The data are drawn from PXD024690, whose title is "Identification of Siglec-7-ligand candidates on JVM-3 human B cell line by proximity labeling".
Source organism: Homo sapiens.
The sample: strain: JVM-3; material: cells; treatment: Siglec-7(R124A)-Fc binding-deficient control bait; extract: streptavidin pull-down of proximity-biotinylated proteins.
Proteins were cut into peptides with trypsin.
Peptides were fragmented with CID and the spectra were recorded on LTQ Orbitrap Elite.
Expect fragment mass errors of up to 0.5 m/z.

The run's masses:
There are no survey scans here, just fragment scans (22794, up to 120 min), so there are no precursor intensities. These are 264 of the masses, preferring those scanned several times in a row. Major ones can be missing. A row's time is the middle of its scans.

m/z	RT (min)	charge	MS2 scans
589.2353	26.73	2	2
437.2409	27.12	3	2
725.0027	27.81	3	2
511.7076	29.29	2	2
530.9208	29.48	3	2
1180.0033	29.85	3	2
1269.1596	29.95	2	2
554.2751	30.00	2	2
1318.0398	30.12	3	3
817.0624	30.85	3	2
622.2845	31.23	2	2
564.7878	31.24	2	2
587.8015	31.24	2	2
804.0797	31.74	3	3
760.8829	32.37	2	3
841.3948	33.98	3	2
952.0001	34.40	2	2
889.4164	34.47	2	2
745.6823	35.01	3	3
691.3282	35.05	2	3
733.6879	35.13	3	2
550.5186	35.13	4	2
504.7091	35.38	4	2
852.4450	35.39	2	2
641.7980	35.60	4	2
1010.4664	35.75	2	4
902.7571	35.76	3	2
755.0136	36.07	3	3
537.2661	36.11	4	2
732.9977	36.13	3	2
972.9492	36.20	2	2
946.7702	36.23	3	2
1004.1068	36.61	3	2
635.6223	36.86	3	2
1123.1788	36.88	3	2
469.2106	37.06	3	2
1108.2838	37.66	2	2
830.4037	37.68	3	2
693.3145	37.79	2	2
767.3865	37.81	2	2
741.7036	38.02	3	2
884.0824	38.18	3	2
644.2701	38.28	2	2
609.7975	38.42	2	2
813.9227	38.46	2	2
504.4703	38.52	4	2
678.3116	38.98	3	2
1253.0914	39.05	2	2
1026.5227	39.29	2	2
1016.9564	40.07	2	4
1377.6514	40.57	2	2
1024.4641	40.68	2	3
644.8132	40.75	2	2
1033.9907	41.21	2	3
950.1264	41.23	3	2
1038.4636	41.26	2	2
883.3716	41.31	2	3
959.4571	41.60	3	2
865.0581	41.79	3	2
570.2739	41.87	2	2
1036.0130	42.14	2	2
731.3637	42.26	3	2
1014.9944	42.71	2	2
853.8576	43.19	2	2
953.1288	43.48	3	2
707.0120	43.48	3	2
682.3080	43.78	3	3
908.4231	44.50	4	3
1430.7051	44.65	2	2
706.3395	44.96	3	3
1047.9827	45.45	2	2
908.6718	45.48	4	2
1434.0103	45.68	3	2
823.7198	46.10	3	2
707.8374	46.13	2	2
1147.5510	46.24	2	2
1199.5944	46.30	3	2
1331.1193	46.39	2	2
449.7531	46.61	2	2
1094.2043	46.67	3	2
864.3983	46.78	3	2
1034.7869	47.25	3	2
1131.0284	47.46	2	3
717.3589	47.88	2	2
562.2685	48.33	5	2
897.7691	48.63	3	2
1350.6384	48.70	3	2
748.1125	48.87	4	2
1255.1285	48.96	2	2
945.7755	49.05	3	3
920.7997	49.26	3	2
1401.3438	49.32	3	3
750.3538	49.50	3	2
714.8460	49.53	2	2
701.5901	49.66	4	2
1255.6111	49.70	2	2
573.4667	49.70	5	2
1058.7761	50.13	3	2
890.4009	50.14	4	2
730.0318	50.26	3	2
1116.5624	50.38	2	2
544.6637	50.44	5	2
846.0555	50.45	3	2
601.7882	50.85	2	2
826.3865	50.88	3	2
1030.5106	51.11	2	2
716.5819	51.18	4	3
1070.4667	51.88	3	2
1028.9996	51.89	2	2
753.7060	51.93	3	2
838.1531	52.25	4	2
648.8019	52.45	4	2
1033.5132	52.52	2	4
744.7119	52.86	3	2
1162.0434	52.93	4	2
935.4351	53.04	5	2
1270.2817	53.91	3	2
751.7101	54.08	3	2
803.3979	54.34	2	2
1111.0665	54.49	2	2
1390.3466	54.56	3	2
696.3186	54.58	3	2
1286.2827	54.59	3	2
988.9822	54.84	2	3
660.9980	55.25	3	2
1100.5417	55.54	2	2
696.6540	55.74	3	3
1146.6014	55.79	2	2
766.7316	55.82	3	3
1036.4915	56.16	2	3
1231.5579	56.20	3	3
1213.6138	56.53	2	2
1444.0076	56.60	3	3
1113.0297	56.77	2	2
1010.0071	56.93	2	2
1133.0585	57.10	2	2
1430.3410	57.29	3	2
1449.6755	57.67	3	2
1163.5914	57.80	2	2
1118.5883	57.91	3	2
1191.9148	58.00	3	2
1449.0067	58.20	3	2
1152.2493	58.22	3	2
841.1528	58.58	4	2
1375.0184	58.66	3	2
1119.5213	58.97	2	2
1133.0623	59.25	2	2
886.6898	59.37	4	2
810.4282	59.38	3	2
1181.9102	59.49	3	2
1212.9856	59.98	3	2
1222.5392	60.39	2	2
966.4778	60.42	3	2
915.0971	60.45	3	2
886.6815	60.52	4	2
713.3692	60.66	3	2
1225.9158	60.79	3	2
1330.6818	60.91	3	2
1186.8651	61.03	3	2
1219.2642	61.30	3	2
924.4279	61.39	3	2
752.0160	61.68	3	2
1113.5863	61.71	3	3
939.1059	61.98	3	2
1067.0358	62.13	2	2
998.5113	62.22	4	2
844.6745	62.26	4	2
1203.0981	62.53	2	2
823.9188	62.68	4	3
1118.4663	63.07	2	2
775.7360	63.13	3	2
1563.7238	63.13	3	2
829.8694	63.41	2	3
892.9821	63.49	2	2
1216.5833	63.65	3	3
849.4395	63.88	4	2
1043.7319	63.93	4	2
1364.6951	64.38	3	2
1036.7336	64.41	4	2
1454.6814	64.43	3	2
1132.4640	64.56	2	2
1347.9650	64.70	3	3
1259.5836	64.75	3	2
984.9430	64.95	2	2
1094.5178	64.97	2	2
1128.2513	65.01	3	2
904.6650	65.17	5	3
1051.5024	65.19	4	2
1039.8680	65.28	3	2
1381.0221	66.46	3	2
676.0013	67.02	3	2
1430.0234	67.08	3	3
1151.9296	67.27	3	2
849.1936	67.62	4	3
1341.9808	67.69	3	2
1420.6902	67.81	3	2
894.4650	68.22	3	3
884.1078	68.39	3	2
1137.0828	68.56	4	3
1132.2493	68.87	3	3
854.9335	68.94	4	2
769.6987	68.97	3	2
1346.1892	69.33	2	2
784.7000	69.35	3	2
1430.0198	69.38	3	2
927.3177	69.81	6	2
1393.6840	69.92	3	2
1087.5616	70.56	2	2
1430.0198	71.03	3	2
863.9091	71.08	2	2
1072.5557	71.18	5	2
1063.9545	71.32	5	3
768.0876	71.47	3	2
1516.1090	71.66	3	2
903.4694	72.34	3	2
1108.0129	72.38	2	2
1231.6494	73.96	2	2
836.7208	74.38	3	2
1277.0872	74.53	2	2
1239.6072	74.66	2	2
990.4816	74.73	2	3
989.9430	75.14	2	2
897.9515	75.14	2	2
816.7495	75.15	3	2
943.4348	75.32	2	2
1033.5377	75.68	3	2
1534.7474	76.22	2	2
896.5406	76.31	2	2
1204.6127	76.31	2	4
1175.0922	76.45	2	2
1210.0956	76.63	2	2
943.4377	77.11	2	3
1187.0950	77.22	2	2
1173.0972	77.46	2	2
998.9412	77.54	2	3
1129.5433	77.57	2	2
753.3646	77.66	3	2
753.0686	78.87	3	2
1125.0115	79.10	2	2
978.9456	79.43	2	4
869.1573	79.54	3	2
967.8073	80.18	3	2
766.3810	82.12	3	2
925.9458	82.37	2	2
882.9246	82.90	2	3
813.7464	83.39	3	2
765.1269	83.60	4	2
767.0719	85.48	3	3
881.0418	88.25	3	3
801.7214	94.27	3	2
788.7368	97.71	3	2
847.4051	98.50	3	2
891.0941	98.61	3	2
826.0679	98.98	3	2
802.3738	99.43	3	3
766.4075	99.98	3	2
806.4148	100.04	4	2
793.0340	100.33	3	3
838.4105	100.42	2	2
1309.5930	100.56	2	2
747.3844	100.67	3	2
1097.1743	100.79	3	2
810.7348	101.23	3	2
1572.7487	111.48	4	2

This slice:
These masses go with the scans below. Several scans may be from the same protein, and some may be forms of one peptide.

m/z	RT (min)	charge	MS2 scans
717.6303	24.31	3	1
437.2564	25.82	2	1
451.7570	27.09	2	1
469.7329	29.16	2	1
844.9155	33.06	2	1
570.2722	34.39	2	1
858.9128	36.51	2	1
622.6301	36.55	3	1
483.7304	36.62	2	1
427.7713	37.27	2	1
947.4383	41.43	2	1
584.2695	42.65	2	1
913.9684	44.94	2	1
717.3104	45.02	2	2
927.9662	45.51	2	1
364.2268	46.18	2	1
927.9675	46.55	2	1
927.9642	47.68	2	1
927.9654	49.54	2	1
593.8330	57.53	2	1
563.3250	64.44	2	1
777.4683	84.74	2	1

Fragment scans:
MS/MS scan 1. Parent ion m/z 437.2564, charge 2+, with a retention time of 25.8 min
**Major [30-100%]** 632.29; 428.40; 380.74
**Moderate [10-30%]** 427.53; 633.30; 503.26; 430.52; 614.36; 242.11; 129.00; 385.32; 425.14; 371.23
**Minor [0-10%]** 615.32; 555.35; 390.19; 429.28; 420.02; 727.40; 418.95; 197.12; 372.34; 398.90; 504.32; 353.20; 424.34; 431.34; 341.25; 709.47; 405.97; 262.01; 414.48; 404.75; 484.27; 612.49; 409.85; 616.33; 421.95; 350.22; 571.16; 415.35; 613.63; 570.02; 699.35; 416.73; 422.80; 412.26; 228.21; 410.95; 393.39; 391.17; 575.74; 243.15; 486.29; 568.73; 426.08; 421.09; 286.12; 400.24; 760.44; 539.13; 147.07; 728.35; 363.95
Possible identities: no peptide assigned

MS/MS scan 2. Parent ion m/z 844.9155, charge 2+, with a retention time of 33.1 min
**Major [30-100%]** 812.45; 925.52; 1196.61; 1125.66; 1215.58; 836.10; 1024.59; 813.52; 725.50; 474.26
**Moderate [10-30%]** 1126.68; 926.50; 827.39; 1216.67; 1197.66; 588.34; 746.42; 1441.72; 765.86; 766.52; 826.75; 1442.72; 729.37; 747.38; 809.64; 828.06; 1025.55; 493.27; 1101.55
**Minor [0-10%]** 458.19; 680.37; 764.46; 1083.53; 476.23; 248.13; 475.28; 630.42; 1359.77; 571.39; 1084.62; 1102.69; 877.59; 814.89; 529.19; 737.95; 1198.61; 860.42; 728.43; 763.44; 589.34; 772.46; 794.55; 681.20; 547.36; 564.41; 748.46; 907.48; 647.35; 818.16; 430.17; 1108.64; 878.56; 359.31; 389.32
Possible identities:
  ASGNYATVISHNPETK - 0.99
Marked peaks:
248.13 → y2
474.26 → y4
588.34 → y5
725.50 → y6
812.45 → y7
925.52 → y8
1024.59 → y9
1125.66 → y10
1196.61 → y11
1359.77 → y12
680.37 → y12²⁺
765.86 → y14²⁺
809.64 → y15²⁺
493.27 → b5
564.41 → b6
764.46 → b8
877.59 → b9
1101.55 → b11
1215.58 → b12
1441.72 → b14
359.31 → y3-H2O
571.39 → y5-NH3
794.55 → y7-H2O
907.48 → y8-H2O
1108.64 → y10-NH3
728.43 → y13-H2O²⁺
476.23 → b5-NH3
547.36 → b6-NH3
647.35 → b7-H2O
746.42 → b8-H2O
860.42 → b9-NH3
1083.53 → b11-H2O
836.10 → parent-H2O²⁺
589.34 → y5 iso1
813.52 → y7 iso1
878.56 → b9 iso1
926.50 → y8 iso1
1025.55 → y9 iso1
1102.69 → b11 iso1
1126.68 → y10 iso1
1197.66 → y11 iso1
1216.67 → b12 iso1
1442.72 → b14 iso1

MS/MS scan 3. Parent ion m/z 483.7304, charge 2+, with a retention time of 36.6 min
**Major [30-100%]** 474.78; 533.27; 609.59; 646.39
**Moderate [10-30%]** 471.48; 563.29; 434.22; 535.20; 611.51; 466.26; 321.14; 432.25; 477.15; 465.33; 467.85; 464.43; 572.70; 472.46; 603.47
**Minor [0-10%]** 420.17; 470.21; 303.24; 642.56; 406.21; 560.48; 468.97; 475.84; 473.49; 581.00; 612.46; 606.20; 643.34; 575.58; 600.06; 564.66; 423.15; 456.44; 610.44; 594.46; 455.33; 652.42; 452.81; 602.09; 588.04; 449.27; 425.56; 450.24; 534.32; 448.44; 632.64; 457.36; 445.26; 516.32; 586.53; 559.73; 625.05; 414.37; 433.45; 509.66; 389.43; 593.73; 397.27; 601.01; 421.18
Possible identities:
  (+27.99)-YEITEQR - 0.85
  something unlisted - 0.15
Marked peaks:
303.24 → y2
432.25 → y3
533.27 → y4
646.39 → y5
321.14 → b2
434.22 → b3
535.20 → b4
406.21 → a3
474.78 → parent-H2O²⁺
433.45 → y3 iso1
534.32 → y4 iso1

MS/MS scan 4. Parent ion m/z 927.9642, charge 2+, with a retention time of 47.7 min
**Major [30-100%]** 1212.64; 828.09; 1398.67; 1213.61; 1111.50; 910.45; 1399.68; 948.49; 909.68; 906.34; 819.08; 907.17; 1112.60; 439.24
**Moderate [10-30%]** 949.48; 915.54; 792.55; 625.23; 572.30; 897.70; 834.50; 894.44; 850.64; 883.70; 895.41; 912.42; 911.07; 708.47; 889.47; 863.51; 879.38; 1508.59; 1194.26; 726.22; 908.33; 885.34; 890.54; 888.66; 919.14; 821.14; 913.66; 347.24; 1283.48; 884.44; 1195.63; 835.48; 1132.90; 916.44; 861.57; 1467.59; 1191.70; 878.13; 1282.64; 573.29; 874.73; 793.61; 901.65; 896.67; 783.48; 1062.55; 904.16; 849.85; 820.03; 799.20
Possible identities:
  TVAGGAWTYNTTS(+27.99)AVTVK - 0.15
  TVAGGAWTYNT(+27.99)TSAVTVK - 0.15
  TVAGGAWTYNTT(+27.99)SAVTVK - 0.10
  something unlisted - 0.60
The peaks do not settle the modification site.
Marked peaks for the leading candidate:
347.24 → y3
834.50 → y8
948.49 → y9
1111.50 → y10
1212.64 → y11
1398.67 → y12
792.55 → y15²⁺
828.09 → y16²⁺
1508.59 → b15
819.08 → y16-H2O²⁺
439.24 → b6-H2O
625.23 → b7-H2O
889.47 → b9-H2O
879.38 → a9
919.14 → parent-H2O²⁺
835.48 → y8 iso1
949.48 → y9 iso1
1112.60 → y10 iso1
1213.61 → y11 iso1
1399.68 → y12 iso1

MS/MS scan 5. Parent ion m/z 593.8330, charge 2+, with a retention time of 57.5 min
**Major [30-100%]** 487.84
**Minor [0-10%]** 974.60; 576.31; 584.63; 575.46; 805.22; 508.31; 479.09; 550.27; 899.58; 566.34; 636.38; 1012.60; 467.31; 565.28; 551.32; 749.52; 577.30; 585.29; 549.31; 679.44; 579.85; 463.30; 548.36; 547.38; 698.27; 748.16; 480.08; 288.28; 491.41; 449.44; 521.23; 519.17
Possible identities:
  (+27.99)-AIPQLQGYLR - 0.85
  something unlisted - 0.15
Marked peaks:
288.28 → y2
508.31 → y4
636.38 → y5
974.60 → y8
487.84 → y8²⁺
679.44 → b6
899.58 → b8
1012.60 → b9

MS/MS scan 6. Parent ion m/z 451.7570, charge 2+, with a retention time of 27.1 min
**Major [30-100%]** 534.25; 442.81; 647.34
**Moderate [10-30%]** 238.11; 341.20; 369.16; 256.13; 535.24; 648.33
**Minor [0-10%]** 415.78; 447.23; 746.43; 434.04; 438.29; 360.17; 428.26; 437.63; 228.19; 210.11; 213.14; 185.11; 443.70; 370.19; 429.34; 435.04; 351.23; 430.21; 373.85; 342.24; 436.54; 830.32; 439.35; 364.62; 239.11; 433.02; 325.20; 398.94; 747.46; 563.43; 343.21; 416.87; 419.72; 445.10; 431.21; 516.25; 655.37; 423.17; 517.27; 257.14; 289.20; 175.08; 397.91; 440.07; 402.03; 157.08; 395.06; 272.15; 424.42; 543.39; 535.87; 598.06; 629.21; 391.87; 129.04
Possible identities:
  (+27.99)-KVISSANR - 0.85
  something unlisted - 0.15
Marked peaks:
175.08 → y1
289.20 → y2
360.17 → y3
447.23 → y4
534.25 → y5
647.34 → y6
746.43 → y7
373.85 → y7²⁺
256.13 → b2
369.16 → b3
516.25 → y5-H2O
238.11 → b2-H2O
351.23 → b3-H2O
438.29 → b4-H2O
228.19 → a2
341.20 → a3
428.26 → a4
442.81 → parent-H2O²⁺
370.19 → b3 iso1
535.24 → y5 iso1
648.33 → y6 iso1
747.46 → y7 iso1

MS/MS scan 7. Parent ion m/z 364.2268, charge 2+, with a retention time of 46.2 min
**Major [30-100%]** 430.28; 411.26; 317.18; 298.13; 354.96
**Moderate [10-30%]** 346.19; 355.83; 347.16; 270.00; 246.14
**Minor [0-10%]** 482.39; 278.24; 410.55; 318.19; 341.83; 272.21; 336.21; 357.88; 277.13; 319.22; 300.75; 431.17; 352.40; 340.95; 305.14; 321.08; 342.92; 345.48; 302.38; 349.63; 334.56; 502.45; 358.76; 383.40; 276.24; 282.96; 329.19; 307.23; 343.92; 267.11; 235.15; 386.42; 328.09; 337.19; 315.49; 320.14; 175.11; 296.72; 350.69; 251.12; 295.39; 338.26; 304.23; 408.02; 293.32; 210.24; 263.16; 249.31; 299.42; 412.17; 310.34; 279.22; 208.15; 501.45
Possible identities:
  (+27.99)-VGLIAAR - 0.90
Marked peaks:
175.11 → y1
246.14 → y2
317.18 → y3
430.28 → y4
298.13 → b3
411.26 → b4
482.39 → b5
354.96 → parent-H2O²⁺
412.17 → b4 iso1
431.17 → y4 iso1

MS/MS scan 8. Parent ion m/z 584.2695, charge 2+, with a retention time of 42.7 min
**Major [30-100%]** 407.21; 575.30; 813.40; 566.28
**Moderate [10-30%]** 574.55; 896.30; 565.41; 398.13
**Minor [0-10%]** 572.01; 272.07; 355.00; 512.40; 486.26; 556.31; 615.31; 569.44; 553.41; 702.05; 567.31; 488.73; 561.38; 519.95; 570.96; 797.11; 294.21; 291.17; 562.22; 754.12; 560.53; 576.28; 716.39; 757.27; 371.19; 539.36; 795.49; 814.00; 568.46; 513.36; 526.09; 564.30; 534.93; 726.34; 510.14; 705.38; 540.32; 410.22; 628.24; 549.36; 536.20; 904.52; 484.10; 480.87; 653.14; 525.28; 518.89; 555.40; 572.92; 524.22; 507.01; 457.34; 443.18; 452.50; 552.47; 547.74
Possible identities:
  (+27.99)-YYPTEDVPR - 0.90
Marked peaks:
272.07 → y2
371.19 → y3
486.26 → y4
615.31 → y5
716.39 → y6
813.40 → y7
407.21 → y7²⁺
355.00 → b2
896.30 → b7
398.13 → y7-H2O²⁺
575.30 → parent-H2O²⁺

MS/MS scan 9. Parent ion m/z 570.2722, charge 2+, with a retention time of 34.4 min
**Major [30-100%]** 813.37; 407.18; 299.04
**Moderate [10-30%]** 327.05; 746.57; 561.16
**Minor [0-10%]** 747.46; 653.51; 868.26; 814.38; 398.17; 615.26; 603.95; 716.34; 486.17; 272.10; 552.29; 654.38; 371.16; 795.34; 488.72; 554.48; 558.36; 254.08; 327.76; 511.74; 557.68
Against scan 8, this peptide measures about 27.99 Da lighter. Shared peaks include scan 8's y2, y3, y4, y5, y6, y7 and y7²⁺. Moved by the same mass: that scan's b2 to 327.05, b7 to 868.26.
Possible identities:
  YYPTEDVPR - 0.99
Marked peaks:
272.10 → y2
371.16 → y3
486.17 → y4
615.26 → y5
716.34 → y6
813.37 → y7
407.18 → y7²⁺
327.05 → b2
868.26 → b7
254.08 → y2-H2O
795.34 → y7-H2O
398.17 → y7-H2O²⁺
299.04 → a2
561.16 → parent-H2O²⁺
814.38 → y7 iso1

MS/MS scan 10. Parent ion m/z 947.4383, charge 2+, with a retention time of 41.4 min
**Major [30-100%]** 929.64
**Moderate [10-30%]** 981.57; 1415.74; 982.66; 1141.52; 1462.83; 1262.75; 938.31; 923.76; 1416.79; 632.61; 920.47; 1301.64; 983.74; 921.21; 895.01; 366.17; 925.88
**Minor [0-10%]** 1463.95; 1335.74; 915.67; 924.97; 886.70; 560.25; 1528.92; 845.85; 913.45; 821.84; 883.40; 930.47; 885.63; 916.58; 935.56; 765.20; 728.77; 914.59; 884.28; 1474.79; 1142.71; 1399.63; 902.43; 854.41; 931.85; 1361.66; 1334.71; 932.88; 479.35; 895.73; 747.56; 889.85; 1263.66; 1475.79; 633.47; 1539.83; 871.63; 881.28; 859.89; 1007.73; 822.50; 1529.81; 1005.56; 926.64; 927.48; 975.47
Possible identities:
  (+27.99)-SHLLNC(+57.02)C(+57.02)PHDVLSGTR - 0.75
  S(+27.99)HLLNC(+57.02)C(+57.02)PHDVLSGTR - 0.15
The peaks do not settle the modification site.
Marked peaks for the leading candidate:
632.61 → y6
747.56 → y7
981.57 → y9
1141.52 → y10
1301.64 → y11
1415.74 → y12
1528.92 → y13
765.20 → y13²⁺
821.84 → y14²⁺
366.17 → b3
479.35 → b4
913.45 → b7
1262.75 → b10
1361.66 → b11
1474.79 → b12
938.31 → parent-H2O²⁺
633.47 → y6 iso1
982.66 → y9 iso1
1142.71 → y10 iso1
1263.66 → b10 iso1
1416.79 → y12 iso1
1475.79 → b12 iso1
1529.81 → y13 iso1

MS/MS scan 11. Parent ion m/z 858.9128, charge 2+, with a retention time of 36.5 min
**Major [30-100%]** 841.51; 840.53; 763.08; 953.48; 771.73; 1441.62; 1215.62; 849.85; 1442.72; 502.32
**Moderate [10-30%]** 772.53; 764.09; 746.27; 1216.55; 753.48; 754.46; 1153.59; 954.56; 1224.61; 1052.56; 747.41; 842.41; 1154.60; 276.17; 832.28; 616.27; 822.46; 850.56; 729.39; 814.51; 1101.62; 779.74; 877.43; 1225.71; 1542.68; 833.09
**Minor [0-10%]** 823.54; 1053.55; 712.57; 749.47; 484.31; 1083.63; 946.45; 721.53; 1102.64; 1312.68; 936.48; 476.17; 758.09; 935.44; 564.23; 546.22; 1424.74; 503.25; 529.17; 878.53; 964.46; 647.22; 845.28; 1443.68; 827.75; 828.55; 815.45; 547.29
Against scan 2, this peptide measures about 27.99 Da heavier. The peaks in common include that scan's b6, b9, b11, b12 and b14. Shifted by that mass: scan 2's y2 to 276.17, y4 to 502.32, y5 to 616.27, y6 to 753.48, y7 to 840.53.
Possible identities:
  ASGNYATVISHNPET(+27.99)K - 0.90
Marked peaks:
276.17 → y2
502.32 → y4
616.27 → y5
753.48 → y6
840.53 → y7
953.48 → y8
1052.56 → y9
1153.59 → y10
1224.61 → y11
564.23 → b6
877.43 → b9
964.46 → b10
1101.62 → b11
1215.62 → b12
1312.68 → b13
1441.62 → b14
721.53 → b14²⁺
484.31 → y4-H2O
822.46 → y7-H2O
935.44 → y8-H2O
814.51 → y15-H2O²⁺
476.17 → b5-NH3
546.22 → b6-H2O
647.22 → b7-H2O
746.27 → b8-H2O
946.45 → b10-H2O
1083.63 → b11-H2O
1424.74 → b14-NH3
1542.68 → a15
849.85 → parent-H2O²⁺
503.25 → y4 iso1
878.53 → b9 iso1
954.56 → y8 iso1
1053.55 → y9 iso1
1102.64 → b11 iso1
1154.60 → y10 iso1
1216.55 → b12 iso1
1225.71 → y11 iso1
1442.72 → b14 iso1

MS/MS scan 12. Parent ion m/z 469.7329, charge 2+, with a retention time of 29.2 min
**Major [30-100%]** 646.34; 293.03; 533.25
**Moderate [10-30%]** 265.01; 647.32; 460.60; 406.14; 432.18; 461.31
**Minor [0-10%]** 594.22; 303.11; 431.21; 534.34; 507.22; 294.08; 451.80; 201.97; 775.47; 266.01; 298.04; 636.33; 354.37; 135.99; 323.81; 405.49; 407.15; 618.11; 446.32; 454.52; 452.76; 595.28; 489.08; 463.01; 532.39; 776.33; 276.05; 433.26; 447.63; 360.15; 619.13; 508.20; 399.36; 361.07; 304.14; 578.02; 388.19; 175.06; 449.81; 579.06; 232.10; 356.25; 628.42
Relative to scan 3, this peptide measures about 28.00 Da lighter. Shared peaks include that scan's y2, y3, y4 and y5. Shifted by that mass: that scan's b2 to 293.03, b3 to 406.14, b4 to 507.22.
Possible identities:
  YEITEQR - 0.99
Marked peaks:
303.11 → y2
432.18 → y3
533.25 → y4
646.34 → y5
323.81 → y5²⁺
775.47 → y6
293.03 → b2
406.14 → b3
507.22 → b4
636.33 → b5
265.01 → a2
460.60 → parent-H2O²⁺
407.15 → b3 iso1
433.26 → y3 iso1
508.20 → b4 iso1
534.34 → y4 iso1
647.32 → y5 iso1
776.33 → y6 iso1

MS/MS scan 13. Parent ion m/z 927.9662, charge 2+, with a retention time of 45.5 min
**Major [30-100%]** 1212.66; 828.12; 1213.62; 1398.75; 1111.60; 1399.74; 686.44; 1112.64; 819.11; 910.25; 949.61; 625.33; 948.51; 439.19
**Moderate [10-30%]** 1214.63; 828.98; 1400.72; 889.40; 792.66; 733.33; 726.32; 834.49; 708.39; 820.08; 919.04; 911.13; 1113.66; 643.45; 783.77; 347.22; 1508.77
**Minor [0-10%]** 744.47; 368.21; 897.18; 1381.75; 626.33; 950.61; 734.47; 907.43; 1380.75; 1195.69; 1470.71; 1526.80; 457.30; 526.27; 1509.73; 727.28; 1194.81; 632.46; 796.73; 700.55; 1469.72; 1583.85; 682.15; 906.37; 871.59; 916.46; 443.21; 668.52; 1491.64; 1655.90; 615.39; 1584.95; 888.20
Possible identities:
  TVAGGAWTYNTTS(+27.99)AVTVK - 0.85
  something unlisted - 0.15
Marked peaks:
347.22 → y3
632.46 → y6
733.33 → y7
834.49 → y8
948.51 → y9
1111.60 → y10
1212.66 → y11
1398.75 → y12
1469.72 → y13
1526.80 → y14
1583.85 → y15
792.66 → y15²⁺
828.12 → y16²⁺
457.30 → b6
643.45 → b7
744.47 → b8
907.43 → b9
1508.77 → b15
1380.75 → y12-H2O
819.11 → y16-H2O²⁺
368.21 → b5-H2O
439.19 → b6-H2O
625.33 → b7-H2O
726.32 → b8-H2O
889.40 → b9-H2O
1491.64 → b15-NH3
1381.75 → y12-NH3 or a14
919.04 → parent-H2O²⁺
626.33 → b7-H2O iso1
727.28 → b8-H2O iso1
734.47 → y7 iso1
1112.64 → y10 iso1
1213.62 → y11 iso1
1399.74 → y12 iso1
1584.95 → y15 iso1

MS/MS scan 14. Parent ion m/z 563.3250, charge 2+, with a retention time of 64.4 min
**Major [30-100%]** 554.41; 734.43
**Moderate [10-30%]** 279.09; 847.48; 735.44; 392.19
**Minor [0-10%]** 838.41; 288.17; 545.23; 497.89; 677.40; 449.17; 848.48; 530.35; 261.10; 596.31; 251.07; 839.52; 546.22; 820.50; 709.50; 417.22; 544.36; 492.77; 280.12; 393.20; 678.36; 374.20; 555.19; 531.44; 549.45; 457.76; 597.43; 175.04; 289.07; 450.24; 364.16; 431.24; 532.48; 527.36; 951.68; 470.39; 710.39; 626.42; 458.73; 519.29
Possible identities:
  (+27.99)-LHLGFIEIR - 0.85
  something unlisted - 0.15
Marked peaks:
288.17 → y2
417.22 → y3
530.35 → y4
677.40 → y5
734.43 → y6
847.48 → y7
492.77 → y8²⁺
279.09 → b2
392.19 → b3
449.17 → b4
596.31 → b5
709.50 → b6
838.41 → b7
261.10 → b2-H2O
374.20 → b3-H2O
431.24 → b4-H2O
820.50 → b7-H2O
251.07 → a2
554.41 → parent-H2O²⁺
393.20 → b3 iso1
450.24 → b4 iso1
531.44 → y4 iso1
597.43 → b5 iso1
678.36 → y5 iso1
710.39 → b6 iso1
735.44 → y6 iso1
839.52 → b7 iso1
848.48 → y7 iso1

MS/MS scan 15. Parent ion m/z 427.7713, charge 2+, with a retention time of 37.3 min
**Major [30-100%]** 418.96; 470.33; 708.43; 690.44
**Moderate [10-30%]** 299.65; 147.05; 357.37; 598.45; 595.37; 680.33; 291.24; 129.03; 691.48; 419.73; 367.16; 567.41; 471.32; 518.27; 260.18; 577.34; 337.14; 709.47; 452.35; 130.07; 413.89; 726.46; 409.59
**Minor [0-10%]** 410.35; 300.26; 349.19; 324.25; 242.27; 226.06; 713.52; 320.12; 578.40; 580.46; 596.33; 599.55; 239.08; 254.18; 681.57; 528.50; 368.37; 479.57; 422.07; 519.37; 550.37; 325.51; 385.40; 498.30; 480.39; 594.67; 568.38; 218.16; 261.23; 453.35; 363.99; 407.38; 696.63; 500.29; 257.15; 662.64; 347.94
Possible identities: unknown

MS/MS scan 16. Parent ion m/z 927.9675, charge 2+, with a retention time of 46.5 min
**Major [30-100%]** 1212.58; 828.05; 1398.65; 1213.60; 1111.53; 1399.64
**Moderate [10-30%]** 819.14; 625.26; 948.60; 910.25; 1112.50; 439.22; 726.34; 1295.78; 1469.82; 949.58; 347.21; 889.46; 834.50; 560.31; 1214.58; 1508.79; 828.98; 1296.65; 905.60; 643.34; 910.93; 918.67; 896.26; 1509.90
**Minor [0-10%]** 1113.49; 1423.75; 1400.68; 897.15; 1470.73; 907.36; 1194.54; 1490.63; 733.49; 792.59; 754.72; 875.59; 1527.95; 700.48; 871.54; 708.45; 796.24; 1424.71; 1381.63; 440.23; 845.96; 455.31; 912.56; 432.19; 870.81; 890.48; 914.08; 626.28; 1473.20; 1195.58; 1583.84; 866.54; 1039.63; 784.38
Same precursor as scan 13. Shared peaks include that scan's y9, y10, y11, y12, y13, y15, y15²⁺ and y16²⁺.
Possible identities:
  TVAGGAWTYNTTS(+27.99)AVTVK - 0.65
  TVAGGAWTYNTT(+27.99)SAVTVK - 0.20
  something unlisted - 0.15
The peaks do not settle the modification site.
Marked peaks for the leading candidate:
347.21 → y3
733.49 → y7
834.50 → y8
948.60 → y9
1111.53 → y10
1212.58 → y11
1398.65 → y12
1469.82 → y13
1583.84 → y15
792.59 → y15²⁺
828.05 → y16²⁺
643.34 → b7
907.36 → b9
1194.54 → y11-H2O
819.14 → y16-H2O²⁺
439.22 → b6-H2O
625.26 → b7-H2O
726.34 → b8-H2O
889.46 → b9-H2O
1490.63 → b15-H2O
1508.79 → b15 or y14-H2O
890.48 → b9-H2O iso1
949.58 → y9 iso1
1112.50 → y10 iso1
1213.60 → y11 iso1
1399.64 → y12 iso1
1470.73 → y13 iso1

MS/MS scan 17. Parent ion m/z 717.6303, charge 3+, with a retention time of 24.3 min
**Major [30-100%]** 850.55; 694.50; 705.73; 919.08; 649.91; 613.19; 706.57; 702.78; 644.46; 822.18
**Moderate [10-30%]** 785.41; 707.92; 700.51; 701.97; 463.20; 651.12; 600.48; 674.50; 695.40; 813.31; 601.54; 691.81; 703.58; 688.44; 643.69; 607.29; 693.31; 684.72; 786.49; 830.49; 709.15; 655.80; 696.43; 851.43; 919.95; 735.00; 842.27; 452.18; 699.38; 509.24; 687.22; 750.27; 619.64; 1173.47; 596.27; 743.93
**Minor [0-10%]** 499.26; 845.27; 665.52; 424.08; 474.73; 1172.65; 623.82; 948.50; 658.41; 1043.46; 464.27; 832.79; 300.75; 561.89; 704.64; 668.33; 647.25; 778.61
Possible identities:
  GEQHGSSSGSS(+27.99)SSYGQHGSGSR - 0.25
  GEQHGSSS(+27.99)GSSSSYGQHGSGSR - 0.15
  GEQHGSSSGS(+27.99)SSSYGQHGSGSR - 0.15
  GEQHGSSSGSSS(+27.99)SYGQHGSGSR - 0.10
  something unlisted - 0.35
The peaks do not settle the modification site.
Marked peaks for the leading candidate:
463.20 → y5
600.48 → y6
300.75 → y6²⁺
785.41 → y8
948.50 → y9
474.73 → y9²⁺
561.89 → y11²⁺
619.64 → y12²⁺
735.00 → y15²⁺
778.61 → y16²⁺
822.18 → y17²⁺
850.55 → y18²⁺
919.08 → y19²⁺
613.19 → y19³⁺
655.80 → y20³⁺
452.18 → b4
509.24 → b5
596.27 → b6
845.27 → b17²⁺
464.27 → y5 iso1
786.49 → y8 iso1

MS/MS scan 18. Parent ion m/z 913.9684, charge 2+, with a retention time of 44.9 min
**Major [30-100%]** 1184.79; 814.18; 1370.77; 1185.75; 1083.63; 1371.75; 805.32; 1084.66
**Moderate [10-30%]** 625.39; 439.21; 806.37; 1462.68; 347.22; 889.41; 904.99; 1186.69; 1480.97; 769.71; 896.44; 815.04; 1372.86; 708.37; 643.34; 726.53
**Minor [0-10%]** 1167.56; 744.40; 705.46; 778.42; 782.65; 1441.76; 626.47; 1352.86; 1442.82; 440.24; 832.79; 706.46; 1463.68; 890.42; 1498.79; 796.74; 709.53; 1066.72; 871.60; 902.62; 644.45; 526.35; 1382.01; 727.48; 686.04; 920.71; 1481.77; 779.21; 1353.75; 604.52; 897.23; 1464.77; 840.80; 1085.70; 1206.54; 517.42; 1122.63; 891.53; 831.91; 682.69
Relative to scan 13, this peptide measures about 28.00 Da lighter. Recurring here: that scan's b7, b8 and y3. Shifted by that mass: scan 13's y6 to 604.52, y7 to 705.46, y9 to 920.71, y10 to 1083.63, y11 to 1184.79.
Possible identities:
  TVAGGAWTYNTTSAVTVK - 0.99
Marked peaks:
347.22 → y3
517.42 → y5
604.52 → y6
705.46 → y7
920.71 → y9
1083.63 → y10
1184.79 → y11
1370.77 → y12
686.04 → y12²⁺
1441.76 → y13
1498.79 → y14
778.42 → y15²⁺
814.18 → y16²⁺
643.34 → b7
744.40 → b8
1122.63 → b11
902.62 → y9-H2O
1066.72 → y10-NH3
1167.56 → y11-NH3
1352.86 → y12-H2O
769.71 → y15-H2O²⁺
439.21 → b6-H2O
625.39 → b7-H2O
726.53 → b8-H2O
889.41 → b9-H2O
1206.54 → b12-NH3
1462.68 → b15-H2O
1480.97 → b15 or y14-H2O
904.99 → parent-H2O²⁺
440.24 → b6-H2O iso1
626.47 → b7-H2O iso1
727.48 → b8-H2O iso1
890.42 → b9-H2O iso1
1084.66 → y10 iso1
1185.75 → y11 iso1
1371.75 → y12 iso1
1442.82 → y13 iso1

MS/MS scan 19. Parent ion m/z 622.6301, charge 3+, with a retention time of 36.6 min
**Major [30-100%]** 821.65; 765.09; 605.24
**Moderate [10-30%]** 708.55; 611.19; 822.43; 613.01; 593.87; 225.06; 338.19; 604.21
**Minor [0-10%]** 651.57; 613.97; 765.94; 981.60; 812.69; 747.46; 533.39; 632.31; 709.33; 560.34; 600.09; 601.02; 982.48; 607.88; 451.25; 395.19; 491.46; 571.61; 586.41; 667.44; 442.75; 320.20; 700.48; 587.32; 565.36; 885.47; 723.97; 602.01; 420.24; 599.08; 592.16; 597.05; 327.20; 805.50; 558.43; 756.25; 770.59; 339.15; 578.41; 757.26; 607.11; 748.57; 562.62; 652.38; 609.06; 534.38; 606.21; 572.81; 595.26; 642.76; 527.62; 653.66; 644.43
Possible identities:
  SHLLNC(+57.02)C(+57.02)PHDVLSGTR - 0.99
Marked peaks:
420.24 → y4
533.39 → y5
747.46 → y7
442.75 → y8²⁺
981.60 → y9
491.46 → y9²⁺
651.57 → y11²⁺
708.55 → y12²⁺
765.09 → y13²⁺
821.65 → y14²⁺
593.87 → y15³⁺
225.06 → b2
338.19 → b3
451.25 → b4
565.36 → b5
885.47 → b7
560.34 → b9²⁺
667.44 → b11²⁺
723.97 → b12²⁺
320.20 → b3-H2O
534.38 → y5 iso1
748.57 → y7 iso1

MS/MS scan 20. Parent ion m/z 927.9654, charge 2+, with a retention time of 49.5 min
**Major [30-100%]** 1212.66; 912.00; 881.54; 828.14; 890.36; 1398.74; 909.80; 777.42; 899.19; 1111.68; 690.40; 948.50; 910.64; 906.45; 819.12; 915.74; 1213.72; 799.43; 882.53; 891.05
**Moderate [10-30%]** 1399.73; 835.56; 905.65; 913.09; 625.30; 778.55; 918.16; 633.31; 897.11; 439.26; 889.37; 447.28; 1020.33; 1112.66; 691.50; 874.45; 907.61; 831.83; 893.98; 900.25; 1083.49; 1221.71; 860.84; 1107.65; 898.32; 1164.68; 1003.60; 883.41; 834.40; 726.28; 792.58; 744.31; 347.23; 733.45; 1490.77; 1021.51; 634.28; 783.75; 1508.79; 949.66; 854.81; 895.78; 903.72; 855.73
The same precursor as scan 13, but 4 min later. The peaks in common include scan 13's y7, y8, y9, y10, y11, y12, y15²⁺ and y16²⁺.
Possible identities:
  TVAGGAWTYNTTS(+27.99)AVTVK - 0.50
  TVAGGAWTYNTT(+27.99)SAVTVK - 0.30
  something unlisted - 0.20
The peaks do not settle the modification site.
Marked peaks for the leading candidate:
347.23 → y3
733.45 → y7
834.40 → y8
948.50 → y9
1111.68 → y10
1212.66 → y11
1398.74 → y12
792.58 → y15²⁺
828.14 → y16²⁺
744.31 → b8
1508.79 → b15
439.26 → b6-H2O
625.30 → b7-H2O
726.28 → b8-H2O
889.37 → b9-H2O
1003.60 → b10-H2O
1490.77 → b15-H2O
949.66 → y9 iso1
1112.66 → y10 iso1
1213.72 → y11 iso1
1399.73 → y12 iso1

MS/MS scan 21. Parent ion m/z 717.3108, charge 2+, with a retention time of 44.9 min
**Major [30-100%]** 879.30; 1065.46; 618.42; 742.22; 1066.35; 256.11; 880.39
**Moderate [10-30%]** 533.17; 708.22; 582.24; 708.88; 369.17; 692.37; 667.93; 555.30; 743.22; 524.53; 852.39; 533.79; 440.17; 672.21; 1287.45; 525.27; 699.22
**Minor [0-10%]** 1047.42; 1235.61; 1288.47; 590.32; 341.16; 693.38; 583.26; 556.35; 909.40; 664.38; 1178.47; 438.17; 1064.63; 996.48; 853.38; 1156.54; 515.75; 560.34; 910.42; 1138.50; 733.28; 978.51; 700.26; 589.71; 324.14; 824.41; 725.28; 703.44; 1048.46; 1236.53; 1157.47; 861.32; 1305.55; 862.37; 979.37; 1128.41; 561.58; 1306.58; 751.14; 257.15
Possible identities:
  (+27.99)-AVGIWHC(+57.02)GSC(+57.02)MK - 0.90
Marked peaks:
438.17 → y3
525.27 → y4
582.24 → y5
742.22 → y6
879.30 → y7
440.17 → y7²⁺
1065.46 → y8
533.17 → y8²⁺
1178.47 → y9
589.71 → y9²⁺
1235.61 → y10
618.42 → y10²⁺
667.93 → y11²⁺
256.11 → b3
369.17 → b4
555.30 → b5
692.37 → b6
852.39 → b7
909.40 → b8
996.48 → b9
1156.54 → b10
1287.45 → b11
725.28 → y6-NH3
861.32 → y7-H2O
1047.42 → y8-H2O
978.51 → b9-H2O
1138.50 → b10-H2O
341.16 → a4
664.38 → a6
824.41 → a7
708.22 → parent-H2O²⁺
556.35 → b5 iso1
583.26 → y5 iso1
693.38 → b6 iso1
743.22 → y6 iso1
853.38 → b7 iso1
880.39 → y7 iso1
979.37 → b9-H2O iso1
1066.35 → y8 iso1
1157.47 → b10 iso1
1236.53 → y10 iso1
1288.47 → b11 iso1

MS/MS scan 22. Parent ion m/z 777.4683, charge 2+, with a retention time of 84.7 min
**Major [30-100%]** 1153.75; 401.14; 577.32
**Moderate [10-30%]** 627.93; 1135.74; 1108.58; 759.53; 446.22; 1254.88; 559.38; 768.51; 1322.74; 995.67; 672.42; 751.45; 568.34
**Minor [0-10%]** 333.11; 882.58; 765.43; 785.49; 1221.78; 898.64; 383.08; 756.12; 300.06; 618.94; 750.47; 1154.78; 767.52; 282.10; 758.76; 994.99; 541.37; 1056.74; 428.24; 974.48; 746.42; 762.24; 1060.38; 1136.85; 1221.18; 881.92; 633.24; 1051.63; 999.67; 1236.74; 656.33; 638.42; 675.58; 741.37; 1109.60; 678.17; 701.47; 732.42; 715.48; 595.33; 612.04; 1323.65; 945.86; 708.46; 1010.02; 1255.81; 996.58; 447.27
Possible identities:
  (+27.99)-ASITPGTILIILTGR - 0.85
  AS(+27.99)ITPGTILIILTGR - 0.05
The peaks do not settle the modification site.
Marked peaks for the leading candidate:
333.11 → y3
446.22 → y4
559.38 → y5
672.42 → y6
785.49 → y7
898.64 → y8
999.67 → y9
1056.74 → y10
1153.75 → y11
577.32 → y11²⁺
1254.88 → y12
627.93 → y12²⁺
300.06 → b3
401.14 → b4
656.33 → b7
882.58 → b9
995.67 → b10
1108.58 → b11
1221.78 → b12
1322.74 → b13
428.24 → y4-H2O
541.37 → y5-H2O
767.52 → y7-H2O
1135.74 → y11-H2O
568.34 → y11-H2O²⁺
1236.74 → y12-H2O
282.10 → b3-H2O
383.08 → b4-H2O
638.42 → b7-H2O
751.45 → b8-H2O
741.37 → a8
447.27 → y4 iso1
996.58 → b10 iso1
1109.60 → b11 iso1
1136.85 → y11-H2O iso1
1154.78 → y11 iso1
1255.81 → y12 iso1
1323.65 → b13 iso1

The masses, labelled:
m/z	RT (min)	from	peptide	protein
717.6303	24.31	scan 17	GEQHGSSSGSS(+27.99)SSYGQHGSGSR (only a guess)	HRNR, a contaminant, if the peptide is right
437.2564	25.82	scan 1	no label	-
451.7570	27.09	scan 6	(+27.99)-KVISSANR	RPL8
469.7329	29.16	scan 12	YEITEQR	RPL6
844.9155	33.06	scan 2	ASGNYATVISHNPETK	RPL8
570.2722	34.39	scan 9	YYPTEDVPR	RPL6
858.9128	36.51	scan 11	ASGNYATVISHNPET(+27.99)K	RPL8
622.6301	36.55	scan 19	SHLLNC(+57.02)C(+57.02)PHDVLSGTR	LUC7L2
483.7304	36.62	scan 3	(+27.99)-YEITEQR	RPL6
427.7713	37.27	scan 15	no label	-
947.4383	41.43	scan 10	(+27.99)-SHLLNC(+57.02)C(+57.02)PHDVLSGTR (site uncertain)	LUC7L2
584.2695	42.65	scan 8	(+27.99)-YYPTEDVPR	RPL6
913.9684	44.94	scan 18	TVAGGAWTYNTTSAVTVK	RPL37A
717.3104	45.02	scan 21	(+27.99)-AVGIWHC(+57.02)GSC(+57.02)MK	RPL37A
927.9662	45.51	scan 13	TVAGGAWTYNTTS(+27.99)AVTVK	RPL37A
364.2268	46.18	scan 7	(+27.99)-VGLIAAR	RPL8
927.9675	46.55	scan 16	TVAGGAWTYNTTS(+27.99)AVTVK (site uncertain)	RPL37A
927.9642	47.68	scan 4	TVAGGAWTYNTTS(+27.99)AVTVK (only a guess)	RPL37A, if the peptide is right
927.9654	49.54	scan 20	TVAGGAWTYNTTS(+27.99)AVTVK (site uncertain)	RPL37A
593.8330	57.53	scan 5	(+27.99)-AIPQLQGYLR	RPL6
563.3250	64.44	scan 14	(+27.99)-LHLGFIEIR	LUC7L2
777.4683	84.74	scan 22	(+27.99)-ASITPGTILIILTGR (site uncertain)	RPL6

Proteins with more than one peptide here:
- Scans 2, 6, 7 and 11: 3 peptides of Large ribosomal subunit protein uL2 (RPL8, P62917). These scans cover residues 129-144, 156-163 and 235-241 of its 257 residues.
- Scans 3, 5, 8, 9, 12 and 22: 4 peptides of Large ribosomal subunit protein eL6 (RPL6, Q02878). These scans cover residues 115-123, 142-156, 240-246 and 263-272 of its 288 residues.
- Scans 10, 14 and 19: 2 peptides of Putative RNA-binding protein Luc7-like 2 (LUC7L2, Q9Y383). These scans cover residues 38-53 and 214-222 of its 392 residues.
- Scans 13, 16, 18, 20 and 21: 2 peptides of Large ribosomal subunit protein eL43 (RPL37A, P61513). These scans cover residues 51-80 of its 92 residues. Scan 4 may belong here too.